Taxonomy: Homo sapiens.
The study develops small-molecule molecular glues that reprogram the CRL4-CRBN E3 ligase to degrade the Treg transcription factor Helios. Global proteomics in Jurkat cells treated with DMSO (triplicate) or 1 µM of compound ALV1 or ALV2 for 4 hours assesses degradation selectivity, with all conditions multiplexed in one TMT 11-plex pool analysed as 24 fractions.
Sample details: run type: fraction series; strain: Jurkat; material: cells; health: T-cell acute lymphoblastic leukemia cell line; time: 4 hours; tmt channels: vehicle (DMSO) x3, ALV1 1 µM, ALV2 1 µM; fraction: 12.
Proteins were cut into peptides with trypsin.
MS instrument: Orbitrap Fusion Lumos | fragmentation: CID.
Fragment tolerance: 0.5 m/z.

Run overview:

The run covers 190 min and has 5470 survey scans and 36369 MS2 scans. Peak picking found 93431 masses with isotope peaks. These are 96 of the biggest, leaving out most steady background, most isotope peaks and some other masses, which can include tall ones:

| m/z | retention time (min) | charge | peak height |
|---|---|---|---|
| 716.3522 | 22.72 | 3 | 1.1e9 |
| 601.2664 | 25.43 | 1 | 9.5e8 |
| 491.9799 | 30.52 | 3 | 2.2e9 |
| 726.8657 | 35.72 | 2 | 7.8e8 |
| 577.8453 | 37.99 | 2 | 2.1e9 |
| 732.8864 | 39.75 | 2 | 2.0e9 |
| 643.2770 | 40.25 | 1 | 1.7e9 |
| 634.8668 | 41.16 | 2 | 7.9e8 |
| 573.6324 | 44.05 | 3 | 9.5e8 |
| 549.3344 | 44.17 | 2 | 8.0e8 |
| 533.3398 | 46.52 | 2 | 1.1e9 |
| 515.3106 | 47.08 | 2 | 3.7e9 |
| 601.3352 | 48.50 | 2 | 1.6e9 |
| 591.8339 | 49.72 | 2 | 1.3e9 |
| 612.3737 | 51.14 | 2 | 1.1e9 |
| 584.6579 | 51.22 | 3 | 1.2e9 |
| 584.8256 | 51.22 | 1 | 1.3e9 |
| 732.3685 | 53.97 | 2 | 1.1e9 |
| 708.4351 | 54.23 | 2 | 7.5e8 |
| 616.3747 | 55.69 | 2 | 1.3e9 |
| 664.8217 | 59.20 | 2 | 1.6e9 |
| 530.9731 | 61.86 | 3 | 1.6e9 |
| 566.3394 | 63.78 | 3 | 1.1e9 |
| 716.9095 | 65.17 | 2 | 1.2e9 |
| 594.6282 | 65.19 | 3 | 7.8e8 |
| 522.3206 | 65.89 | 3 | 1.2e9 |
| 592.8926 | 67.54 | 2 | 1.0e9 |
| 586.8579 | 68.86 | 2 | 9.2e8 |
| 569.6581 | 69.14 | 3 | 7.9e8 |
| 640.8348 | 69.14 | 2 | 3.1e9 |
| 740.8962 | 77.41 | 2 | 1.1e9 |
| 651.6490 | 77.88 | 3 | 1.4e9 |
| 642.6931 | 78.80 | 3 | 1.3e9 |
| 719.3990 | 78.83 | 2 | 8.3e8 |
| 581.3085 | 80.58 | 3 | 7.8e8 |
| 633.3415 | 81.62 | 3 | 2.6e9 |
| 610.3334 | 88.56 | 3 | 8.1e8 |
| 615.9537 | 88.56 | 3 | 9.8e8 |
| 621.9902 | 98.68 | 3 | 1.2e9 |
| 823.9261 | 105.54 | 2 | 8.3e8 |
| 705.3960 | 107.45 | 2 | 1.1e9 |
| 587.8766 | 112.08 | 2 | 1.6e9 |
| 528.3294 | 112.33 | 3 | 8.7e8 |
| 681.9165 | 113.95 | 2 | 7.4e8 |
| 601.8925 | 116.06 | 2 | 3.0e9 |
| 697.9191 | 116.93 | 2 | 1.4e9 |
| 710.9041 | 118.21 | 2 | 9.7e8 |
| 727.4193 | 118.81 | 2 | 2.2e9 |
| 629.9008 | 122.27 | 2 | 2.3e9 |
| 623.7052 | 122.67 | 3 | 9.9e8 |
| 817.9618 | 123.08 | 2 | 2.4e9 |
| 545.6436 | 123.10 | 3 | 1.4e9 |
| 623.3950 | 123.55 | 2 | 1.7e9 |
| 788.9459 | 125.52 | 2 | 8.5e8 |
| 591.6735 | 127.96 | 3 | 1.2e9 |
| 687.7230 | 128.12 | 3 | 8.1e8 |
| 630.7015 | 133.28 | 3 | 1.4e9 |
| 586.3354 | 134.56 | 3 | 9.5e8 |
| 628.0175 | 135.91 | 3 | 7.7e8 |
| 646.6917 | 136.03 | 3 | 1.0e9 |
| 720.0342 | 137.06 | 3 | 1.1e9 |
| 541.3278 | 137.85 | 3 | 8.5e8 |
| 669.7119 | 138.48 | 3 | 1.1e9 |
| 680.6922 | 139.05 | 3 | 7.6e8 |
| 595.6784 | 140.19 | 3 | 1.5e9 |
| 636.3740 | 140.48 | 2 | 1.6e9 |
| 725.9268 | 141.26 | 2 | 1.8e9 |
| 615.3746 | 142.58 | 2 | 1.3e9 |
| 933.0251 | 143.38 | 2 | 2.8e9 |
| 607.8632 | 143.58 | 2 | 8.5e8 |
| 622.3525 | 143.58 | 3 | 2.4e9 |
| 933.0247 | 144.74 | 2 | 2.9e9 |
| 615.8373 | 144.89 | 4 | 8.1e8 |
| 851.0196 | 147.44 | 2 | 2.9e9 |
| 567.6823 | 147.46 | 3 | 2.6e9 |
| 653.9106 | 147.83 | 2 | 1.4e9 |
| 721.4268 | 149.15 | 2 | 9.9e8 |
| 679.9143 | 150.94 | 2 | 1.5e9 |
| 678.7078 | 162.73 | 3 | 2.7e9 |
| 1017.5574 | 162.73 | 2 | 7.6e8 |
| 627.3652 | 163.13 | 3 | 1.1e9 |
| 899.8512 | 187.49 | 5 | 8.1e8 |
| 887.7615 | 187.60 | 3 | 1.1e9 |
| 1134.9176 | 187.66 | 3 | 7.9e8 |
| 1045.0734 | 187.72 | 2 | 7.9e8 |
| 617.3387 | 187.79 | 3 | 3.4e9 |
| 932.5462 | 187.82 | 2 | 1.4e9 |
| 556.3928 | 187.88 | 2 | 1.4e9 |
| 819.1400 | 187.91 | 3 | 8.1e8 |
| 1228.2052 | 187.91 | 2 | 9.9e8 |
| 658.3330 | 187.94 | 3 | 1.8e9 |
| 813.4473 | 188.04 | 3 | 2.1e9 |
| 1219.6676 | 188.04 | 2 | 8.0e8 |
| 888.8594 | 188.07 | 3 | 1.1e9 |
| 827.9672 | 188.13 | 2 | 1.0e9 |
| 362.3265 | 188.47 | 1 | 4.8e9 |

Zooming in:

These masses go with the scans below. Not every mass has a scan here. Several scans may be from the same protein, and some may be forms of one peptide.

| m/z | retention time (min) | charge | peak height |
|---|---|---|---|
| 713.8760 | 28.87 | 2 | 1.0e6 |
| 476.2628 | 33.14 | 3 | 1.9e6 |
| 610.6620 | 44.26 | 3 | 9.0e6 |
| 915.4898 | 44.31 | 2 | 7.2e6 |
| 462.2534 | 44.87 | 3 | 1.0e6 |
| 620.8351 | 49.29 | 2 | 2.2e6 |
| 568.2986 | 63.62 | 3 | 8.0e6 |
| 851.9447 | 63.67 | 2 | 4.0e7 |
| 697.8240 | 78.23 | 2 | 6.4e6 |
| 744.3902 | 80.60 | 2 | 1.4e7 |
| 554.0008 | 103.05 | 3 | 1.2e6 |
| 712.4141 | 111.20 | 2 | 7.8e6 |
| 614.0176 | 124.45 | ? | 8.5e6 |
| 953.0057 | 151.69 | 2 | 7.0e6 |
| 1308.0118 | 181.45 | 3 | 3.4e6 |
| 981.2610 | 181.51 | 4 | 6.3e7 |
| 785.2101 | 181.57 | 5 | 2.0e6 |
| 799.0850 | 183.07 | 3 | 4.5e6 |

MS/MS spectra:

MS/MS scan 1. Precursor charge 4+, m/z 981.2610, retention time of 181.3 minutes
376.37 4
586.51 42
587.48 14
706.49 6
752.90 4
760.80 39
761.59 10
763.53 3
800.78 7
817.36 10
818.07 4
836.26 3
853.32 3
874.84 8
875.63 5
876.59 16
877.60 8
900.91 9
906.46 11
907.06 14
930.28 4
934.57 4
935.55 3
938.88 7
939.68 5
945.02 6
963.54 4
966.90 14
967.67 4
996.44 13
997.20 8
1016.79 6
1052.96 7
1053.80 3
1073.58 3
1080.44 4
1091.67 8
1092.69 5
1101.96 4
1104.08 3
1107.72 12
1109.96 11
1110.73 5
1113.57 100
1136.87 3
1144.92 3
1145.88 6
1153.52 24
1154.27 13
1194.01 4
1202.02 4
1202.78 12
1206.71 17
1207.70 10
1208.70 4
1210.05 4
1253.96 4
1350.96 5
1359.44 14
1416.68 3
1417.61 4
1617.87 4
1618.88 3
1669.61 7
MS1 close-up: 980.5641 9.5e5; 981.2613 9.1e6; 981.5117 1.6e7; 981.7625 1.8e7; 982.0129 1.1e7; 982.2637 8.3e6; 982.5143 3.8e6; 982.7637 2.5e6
First choice: [TMT6plex]-GQYQGLSQDPNSLSNLDQDLPNNMIHQVPIK[TMT6plex]
Conf.: confident
Also possible: none
Fragment assignments:
376.37: y1
586.51: y3
587.48: y3 13C
706.49: b4
760.80: y11++
763.53: b5
817.36: y12++
876.59: b6
877.60: b6 13C
906.46: y22+++
963.54: b7
966.90: b16++
996.44: y15++
1052.96: y16++
1073.58: b8-H2O
1091.67: b8
1092.69: b8 13C
1109.96: y17++
1145.88: b19++
1153.52: y18++
1206.71: b9
1207.70: b9 13C
1210.05: y19++
1417.61: b11
1617.87: b13
1618.88: b13 13C

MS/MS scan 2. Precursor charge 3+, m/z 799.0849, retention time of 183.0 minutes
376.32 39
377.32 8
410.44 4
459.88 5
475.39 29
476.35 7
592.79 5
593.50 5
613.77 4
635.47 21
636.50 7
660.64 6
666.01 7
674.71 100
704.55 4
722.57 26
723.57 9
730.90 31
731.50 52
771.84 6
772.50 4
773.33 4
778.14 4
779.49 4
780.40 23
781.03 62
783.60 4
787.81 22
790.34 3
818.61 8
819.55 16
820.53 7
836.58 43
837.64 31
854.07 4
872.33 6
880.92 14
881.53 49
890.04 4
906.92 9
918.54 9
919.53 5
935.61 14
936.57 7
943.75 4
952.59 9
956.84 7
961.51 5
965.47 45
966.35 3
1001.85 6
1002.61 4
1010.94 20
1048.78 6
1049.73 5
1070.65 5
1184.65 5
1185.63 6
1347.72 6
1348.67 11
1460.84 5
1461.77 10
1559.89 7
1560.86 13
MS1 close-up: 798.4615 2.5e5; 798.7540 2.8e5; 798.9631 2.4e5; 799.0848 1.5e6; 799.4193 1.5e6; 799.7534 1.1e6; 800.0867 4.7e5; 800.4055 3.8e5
First choice: [TMT6plex]-ISFSDYQNYLVNSC[Carbamidomethyl]VK[TMT6plex]
Conf.: confident
Also possible: none
Fragment assignments:
376.32: y1
377.32: y1 13C
475.39: y2
476.35: y2 13C
592.79: b8++
635.47: y3
674.71: b9++
704.55: y4-H2O
722.57: y4
723.57: y4 13C
730.90: b10++
779.49: b5
780.40: b11++
818.61: y5-H2O
819.55: y5-NH3
820.53: y5-NH3 13C
836.58: y5
880.92: b13++
918.54: y6-NH3
919.53: y6-NH3 13C
935.61: y6
936.57: y6 13C
1010.94: b15++
1048.78: y7
1070.65: b7
1184.65: b8
1347.72: b9
1460.84: b10
1559.89: b11

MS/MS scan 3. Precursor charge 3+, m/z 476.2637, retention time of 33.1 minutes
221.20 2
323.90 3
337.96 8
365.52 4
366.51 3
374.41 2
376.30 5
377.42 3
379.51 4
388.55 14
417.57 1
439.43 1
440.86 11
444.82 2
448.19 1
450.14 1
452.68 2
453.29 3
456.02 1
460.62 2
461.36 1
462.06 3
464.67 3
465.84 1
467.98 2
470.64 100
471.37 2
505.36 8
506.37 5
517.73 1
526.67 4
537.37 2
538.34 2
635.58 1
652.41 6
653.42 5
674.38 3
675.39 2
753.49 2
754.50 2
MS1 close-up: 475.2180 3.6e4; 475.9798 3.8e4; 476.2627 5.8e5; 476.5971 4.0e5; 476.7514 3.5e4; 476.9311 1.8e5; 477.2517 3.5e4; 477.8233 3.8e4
First choice: [TMT6plex]-SYGHTFEK[TMT6plex]
Conf.: probable
Also possible: none
Fragment assignments:
337.96: b4++
376.30: y1
388.55: b5++
470.64: precursor-H2O+++
505.36: y2
537.37: b3
652.41: y3
674.38: b4
753.49: y4

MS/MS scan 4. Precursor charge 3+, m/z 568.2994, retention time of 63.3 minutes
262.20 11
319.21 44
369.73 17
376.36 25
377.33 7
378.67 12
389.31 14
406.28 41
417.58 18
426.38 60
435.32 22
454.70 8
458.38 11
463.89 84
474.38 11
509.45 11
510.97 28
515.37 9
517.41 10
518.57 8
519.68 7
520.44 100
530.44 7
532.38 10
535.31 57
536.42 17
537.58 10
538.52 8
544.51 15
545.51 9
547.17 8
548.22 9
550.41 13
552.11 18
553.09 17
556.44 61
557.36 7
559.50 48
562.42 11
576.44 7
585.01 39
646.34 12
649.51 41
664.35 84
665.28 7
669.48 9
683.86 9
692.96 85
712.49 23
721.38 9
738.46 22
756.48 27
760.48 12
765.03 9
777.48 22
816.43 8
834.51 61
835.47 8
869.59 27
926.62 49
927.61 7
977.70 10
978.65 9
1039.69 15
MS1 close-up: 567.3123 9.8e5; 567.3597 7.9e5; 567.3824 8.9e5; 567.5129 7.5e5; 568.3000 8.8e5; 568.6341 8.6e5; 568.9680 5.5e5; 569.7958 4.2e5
First choice: [TMT6plex]-VEGPGSLGLEESGSR
Conf.: confident
Also possible: none
Fragment assignments:
262.20: y2
319.21: y3
389.31: y7++ or y4-NH3
406.28: y4
426.38: b7-H2O++
435.32: b7++
458.38: b2
463.89: b8++
474.38: y9++
515.37: b3
520.44: b9++
535.31: y5
536.42: y5 13C
562.42: precursor-H2O+++
585.01: b10++
646.34: y6-H2O
649.51: b11++
664.35: y6
665.28: y6 13C
669.48: b5
692.96: b12++
712.49: b13-H2O++
721.38: b13++
738.46: b6-H2O
756.48: b6
765.03: b14++
777.48: y7
816.43: y8-H2O
834.51: y8
835.47: y8 13C
869.59: b7
926.62: b8
927.61: b8 13C
1039.69: b9

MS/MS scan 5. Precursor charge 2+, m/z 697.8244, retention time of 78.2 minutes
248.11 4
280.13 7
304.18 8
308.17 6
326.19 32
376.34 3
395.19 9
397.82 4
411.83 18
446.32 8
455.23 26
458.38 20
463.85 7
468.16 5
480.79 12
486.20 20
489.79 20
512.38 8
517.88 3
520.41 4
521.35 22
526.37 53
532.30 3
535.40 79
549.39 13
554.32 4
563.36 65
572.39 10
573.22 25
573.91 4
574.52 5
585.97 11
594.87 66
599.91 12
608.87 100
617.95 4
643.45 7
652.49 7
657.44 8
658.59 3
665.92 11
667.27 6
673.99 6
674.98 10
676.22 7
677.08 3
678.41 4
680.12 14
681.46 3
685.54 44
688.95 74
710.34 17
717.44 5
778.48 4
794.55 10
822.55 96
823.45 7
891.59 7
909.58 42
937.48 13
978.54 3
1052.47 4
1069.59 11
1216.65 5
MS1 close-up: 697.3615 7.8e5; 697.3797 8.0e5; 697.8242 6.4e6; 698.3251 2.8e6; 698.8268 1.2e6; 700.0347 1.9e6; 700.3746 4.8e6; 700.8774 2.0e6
First choice: [TMT6plex]-LDNLHSC[Carbamidomethyl]FC[Carbamidomethyl]
Conf.: confident
Also possible: none
Fragment assignments:
308.17: y2-H2O
326.19: y2
411.83: b5++
458.38: b2
468.16: y3-H2O
486.20: y3
535.40: b7++
554.32: b3-H2O
572.39: b3
573.22: y4
608.87: b8++
657.44: a4
685.54: b4
688.95: precursor-H2O++
710.34: y5
794.55: a5
822.55: b5
891.59: b6-H2O
909.58: b6
937.48: y7
1052.47: y8
1069.59: b7
1216.65: b8

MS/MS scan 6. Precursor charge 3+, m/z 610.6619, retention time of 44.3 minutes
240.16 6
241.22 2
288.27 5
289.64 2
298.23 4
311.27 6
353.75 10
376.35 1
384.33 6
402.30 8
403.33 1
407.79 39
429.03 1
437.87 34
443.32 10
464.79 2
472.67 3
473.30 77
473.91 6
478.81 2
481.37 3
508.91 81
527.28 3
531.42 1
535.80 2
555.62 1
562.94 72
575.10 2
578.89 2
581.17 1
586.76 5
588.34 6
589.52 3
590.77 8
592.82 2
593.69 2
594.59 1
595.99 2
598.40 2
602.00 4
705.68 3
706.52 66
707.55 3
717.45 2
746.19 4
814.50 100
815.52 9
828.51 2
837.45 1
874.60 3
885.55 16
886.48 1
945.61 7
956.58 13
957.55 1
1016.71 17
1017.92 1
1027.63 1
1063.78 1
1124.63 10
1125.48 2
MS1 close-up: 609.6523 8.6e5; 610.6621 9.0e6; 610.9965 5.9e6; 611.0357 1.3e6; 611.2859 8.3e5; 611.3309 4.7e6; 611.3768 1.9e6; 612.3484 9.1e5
First choice: [TMT6plex]-PGPPQPAAAPEGQDLR
Conf.: confident
Also possible: none
Fragment assignments:
288.27: y2
353.75: b5++
384.33: b2
402.30: b6++
407.79: y7++
437.87: b7++
443.32: y8++
473.30: b8++
478.81: y9++
481.37: b3
508.91: b9++
562.94: y11++
588.34: y5
705.68: b13-H2O++
706.52: b5
707.55: b5 13C
814.50: y7
815.52: y7 13C
874.60: b7
885.55: y8
886.48: y8 13C
945.61: b8
956.58: y9
957.55: y9 13C
1016.71: b9
1027.63: y10
1124.63: y11
1125.48: y11 13C

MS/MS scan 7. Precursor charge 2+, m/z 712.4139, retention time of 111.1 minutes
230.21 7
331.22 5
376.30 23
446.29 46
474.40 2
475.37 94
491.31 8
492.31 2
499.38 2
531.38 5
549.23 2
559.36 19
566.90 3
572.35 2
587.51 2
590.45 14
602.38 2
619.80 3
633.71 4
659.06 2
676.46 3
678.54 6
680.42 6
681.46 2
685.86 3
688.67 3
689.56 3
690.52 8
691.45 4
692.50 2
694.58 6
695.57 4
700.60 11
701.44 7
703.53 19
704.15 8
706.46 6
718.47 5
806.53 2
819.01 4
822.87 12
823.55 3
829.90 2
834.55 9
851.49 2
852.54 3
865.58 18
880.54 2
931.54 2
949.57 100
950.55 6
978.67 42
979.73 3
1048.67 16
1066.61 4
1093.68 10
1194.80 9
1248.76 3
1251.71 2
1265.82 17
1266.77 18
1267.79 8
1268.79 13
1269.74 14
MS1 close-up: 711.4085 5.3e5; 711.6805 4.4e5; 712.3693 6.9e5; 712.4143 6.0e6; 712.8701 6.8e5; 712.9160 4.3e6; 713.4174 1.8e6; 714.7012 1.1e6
First choice: [TMT6plex]-TDLFQDVK[TMT6plex]
Conf.: confident
Also possible: none
Fragment assignments:
331.22: b1
376.30: y1
446.29: b2
475.37: y2
531.38: a3
559.36: b3
590.45: y3
678.54: a4
703.53: precursor-H2O++
706.46: b4
718.47: y4
834.55: b5
865.58: y5
931.54: b6-H2O
949.57: b6
950.55: b6 13C
978.67: y6
979.73: y6 13C
1048.67: b7
1093.68: y7

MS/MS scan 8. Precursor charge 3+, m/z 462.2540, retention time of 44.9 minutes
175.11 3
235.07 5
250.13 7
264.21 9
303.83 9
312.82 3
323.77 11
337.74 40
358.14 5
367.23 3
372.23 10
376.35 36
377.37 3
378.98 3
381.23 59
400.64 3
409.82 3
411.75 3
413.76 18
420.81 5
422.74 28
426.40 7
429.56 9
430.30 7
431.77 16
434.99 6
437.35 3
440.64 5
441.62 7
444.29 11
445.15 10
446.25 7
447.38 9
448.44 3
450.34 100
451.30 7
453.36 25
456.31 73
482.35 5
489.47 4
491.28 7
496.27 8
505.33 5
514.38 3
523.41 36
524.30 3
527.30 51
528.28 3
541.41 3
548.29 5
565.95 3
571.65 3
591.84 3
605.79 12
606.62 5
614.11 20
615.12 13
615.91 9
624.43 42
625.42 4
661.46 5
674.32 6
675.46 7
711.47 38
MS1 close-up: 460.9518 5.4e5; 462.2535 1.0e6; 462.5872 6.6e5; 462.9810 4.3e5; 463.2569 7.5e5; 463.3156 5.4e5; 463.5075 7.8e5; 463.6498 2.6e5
First choice: [TMT6plex]-C[Carbamidomethyl]HFSTFK[TMT6plex]
Conf.: confident
Also possible: none
Fragment assignments:
264.21: b2++
337.74: b3++
372.23: b4-H2O++
376.35: y1
377.37: y1 13C
381.23: b4++
422.74: b5-H2O++
431.77: b5++
456.31: precursor-H2O+++
496.27: b6-H2O++
523.41: y2
524.30: y2 13C
527.30: b2
528.28: b2 13C
624.43: y3
625.42: y3 13C
674.32: b3
711.47: y4

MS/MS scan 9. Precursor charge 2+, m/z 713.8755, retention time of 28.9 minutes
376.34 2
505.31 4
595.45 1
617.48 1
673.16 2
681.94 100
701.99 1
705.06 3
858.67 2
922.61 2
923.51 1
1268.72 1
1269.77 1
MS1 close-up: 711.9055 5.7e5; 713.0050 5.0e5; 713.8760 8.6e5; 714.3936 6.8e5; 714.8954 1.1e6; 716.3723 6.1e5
First choice: [TMT6plex]-C[Carbamidomethyl]DM[Oxidation]SALQK[TMT6plex]
Conf.: probable
Also possible: none
Fragment assignments:
376.34: y1
505.31: b2
617.48: y3
705.06: precursor-H2O++
922.61: y6
923.51: b6

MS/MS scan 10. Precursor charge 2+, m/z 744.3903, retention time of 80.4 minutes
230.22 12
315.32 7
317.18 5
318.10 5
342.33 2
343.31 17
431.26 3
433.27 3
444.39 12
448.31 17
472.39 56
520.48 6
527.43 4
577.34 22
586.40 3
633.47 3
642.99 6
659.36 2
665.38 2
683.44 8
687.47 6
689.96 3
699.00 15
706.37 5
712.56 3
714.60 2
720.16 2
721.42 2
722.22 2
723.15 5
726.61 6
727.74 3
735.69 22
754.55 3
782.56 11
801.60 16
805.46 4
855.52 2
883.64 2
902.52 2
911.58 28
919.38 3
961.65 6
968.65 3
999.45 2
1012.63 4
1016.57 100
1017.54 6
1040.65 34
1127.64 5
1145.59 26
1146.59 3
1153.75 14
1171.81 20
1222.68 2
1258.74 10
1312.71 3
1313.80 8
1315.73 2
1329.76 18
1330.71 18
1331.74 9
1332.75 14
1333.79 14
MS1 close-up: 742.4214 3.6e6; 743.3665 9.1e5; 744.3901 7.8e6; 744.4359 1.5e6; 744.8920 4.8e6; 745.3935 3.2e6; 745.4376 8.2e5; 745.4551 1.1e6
First choice: [TMT6plex]-LEPNVEELC[Carbamidomethyl]R
Conf.: confident
Also possible: none
Fragment assignments:
315.32: a1
317.18: y2-H2O
343.31: b1
431.26: y3-NH3
444.39: a2
448.31: y3
472.39: b2
577.34: y4
665.38: b4-H2O
683.44: b4
706.37: y5
735.69: precursor-H2O++
754.55: a5
782.56: b5
805.46: y6
883.64: a6
902.52: y7-NH3
911.58: b6
919.38: y7
999.45: y8-NH3
1012.63: a7
1016.57: y8
1017.54: y8 13C
1040.65: b7
1127.64: y9-H2O
1145.59: y9
1146.59: y9 13C
1153.75: b8
1313.80: b9

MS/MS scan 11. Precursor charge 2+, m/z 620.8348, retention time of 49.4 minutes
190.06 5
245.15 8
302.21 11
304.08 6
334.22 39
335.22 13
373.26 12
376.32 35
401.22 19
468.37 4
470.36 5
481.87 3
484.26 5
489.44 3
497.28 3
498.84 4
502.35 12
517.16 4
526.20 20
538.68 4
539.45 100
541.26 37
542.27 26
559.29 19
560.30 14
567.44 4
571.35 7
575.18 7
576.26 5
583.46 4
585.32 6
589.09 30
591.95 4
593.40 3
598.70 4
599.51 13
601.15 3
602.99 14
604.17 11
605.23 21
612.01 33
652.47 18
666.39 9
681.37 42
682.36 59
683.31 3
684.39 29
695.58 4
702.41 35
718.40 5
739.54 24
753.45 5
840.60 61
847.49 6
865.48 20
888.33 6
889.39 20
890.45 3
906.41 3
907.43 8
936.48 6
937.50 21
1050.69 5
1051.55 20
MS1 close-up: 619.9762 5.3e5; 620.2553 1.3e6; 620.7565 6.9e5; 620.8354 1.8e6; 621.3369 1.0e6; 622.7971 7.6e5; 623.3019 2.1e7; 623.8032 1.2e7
First choice: DEGVTSLYK[TMT6plex]
Conf.: confident
Also possible: none
Fragment assignments:
245.15: b2
302.21: b3
373.26: a4
376.32: y1
401.22: b4
470.36: y6++
484.26: b5-H2O
498.84: y7++
502.35: b5
539.45: y2
571.35: b6-H2O
612.01: precursor-H2O++
652.47: y3
684.39: b7-H2O
702.41: b7
739.54: y4
840.60: y5
847.49: b8-H2O
865.48: b8

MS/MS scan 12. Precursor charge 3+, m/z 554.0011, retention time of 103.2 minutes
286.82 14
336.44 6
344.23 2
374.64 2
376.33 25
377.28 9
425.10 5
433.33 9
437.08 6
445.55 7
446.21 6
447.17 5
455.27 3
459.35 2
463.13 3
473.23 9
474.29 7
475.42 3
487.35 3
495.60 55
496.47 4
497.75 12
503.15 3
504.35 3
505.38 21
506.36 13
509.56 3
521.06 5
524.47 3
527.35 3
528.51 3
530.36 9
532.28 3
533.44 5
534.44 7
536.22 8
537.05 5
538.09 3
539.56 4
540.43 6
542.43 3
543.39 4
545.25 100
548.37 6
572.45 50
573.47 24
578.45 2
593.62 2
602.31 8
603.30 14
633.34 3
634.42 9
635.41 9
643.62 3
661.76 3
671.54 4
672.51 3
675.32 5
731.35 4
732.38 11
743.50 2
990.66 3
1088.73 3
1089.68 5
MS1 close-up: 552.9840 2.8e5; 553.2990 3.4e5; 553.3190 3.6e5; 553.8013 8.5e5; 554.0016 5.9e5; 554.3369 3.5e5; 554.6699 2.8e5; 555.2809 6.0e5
First choice: [TMT6plex]-NM[Oxidation]VQTAVVPVK[TMT6plex]
Conf.: probable
Also possible: none
Fragment assignments:
286.82: y3++
344.23: b1
376.33: y1
377.28: y1 13C
473.23: b2-H2O
495.60: b7++
536.22: y8++ or b8-H2O++
545.25: b8++
572.45: y3
573.47: y3 13C
671.54: y4
1088.73: b8

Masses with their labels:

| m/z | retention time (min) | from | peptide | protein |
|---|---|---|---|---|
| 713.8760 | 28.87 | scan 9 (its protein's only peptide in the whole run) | [TMT6plex]-C[Carbamidomethyl]DM[Oxidation]SALQK[TMT6plex] | SMARCA2 (rests on one peptide) |
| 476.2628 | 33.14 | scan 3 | [TMT6plex]-SYGHTFEK[TMT6plex] | ARFGEF2 |
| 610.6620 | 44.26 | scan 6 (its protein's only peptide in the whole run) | [TMT6plex]-PGPPQPAAAPEGQDLR | POM121 (rests on one peptide) |
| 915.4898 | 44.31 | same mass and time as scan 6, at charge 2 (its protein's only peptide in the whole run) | [TMT6plex]-PGPPQPAAAPEGQDLR | POM121 (rests on one peptide) |
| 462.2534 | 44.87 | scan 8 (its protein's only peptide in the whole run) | [TMT6plex]-C[Carbamidomethyl]HFSTFK[TMT6plex] | MTMR4 (rests on one peptide) |
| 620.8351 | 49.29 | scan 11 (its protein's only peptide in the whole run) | DEGVTSLYK[TMT6plex] | SLC25A20 (rests on one peptide) |
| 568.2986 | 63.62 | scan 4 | [TMT6plex]-VEGPGSLGLEESGSR | PPP1R8 |
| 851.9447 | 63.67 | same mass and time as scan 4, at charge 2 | [TMT6plex]-VEGPGSLGLEESGSR | PPP1R8 |
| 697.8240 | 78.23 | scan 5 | [TMT6plex]-LDNLHSC[Carbamidomethyl]FC[Carbamidomethyl] | DNPEP |
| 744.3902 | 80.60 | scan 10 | [TMT6plex]-LEPNVEELC[Carbamidomethyl]R | CHTF18 |
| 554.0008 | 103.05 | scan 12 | [TMT6plex]-NM[Oxidation]VQTAVVPVK[TMT6plex] | PPP1R8 |
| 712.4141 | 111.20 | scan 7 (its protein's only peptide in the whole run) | [TMT6plex]-TDLFQDVK[TMT6plex] | HSPBAP1 (rests on one peptide) |
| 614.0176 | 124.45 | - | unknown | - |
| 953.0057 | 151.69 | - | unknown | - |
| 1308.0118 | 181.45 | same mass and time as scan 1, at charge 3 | [TMT6plex]-GQYQGLSQDPNSLSNLDQDLPNNMIHQVPIK[TMT6plex] | UGGT1 |
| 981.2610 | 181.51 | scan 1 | [TMT6plex]-GQYQGLSQDPNSLSNLDQDLPNNMIHQVPIK[TMT6plex] | UGGT1 |
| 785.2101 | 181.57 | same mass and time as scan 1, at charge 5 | [TMT6plex]-GQYQGLSQDPNSLSNLDQDLPNNMIHQVPIK[TMT6plex] | UGGT1 |
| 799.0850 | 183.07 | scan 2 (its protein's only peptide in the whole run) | [TMT6plex]-ISFSDYQNYLVNSC[Carbamidomethyl]VK[TMT6plex] | RASGRP1 (rests on one peptide) |

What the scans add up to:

- Scans 4 and 12: 2 peptides of Nuclear inhibitor of protein phosphatase 1 (PPP1R8, Q12972). These scans cover residues 224-234 and 238-252 of its 351 residues.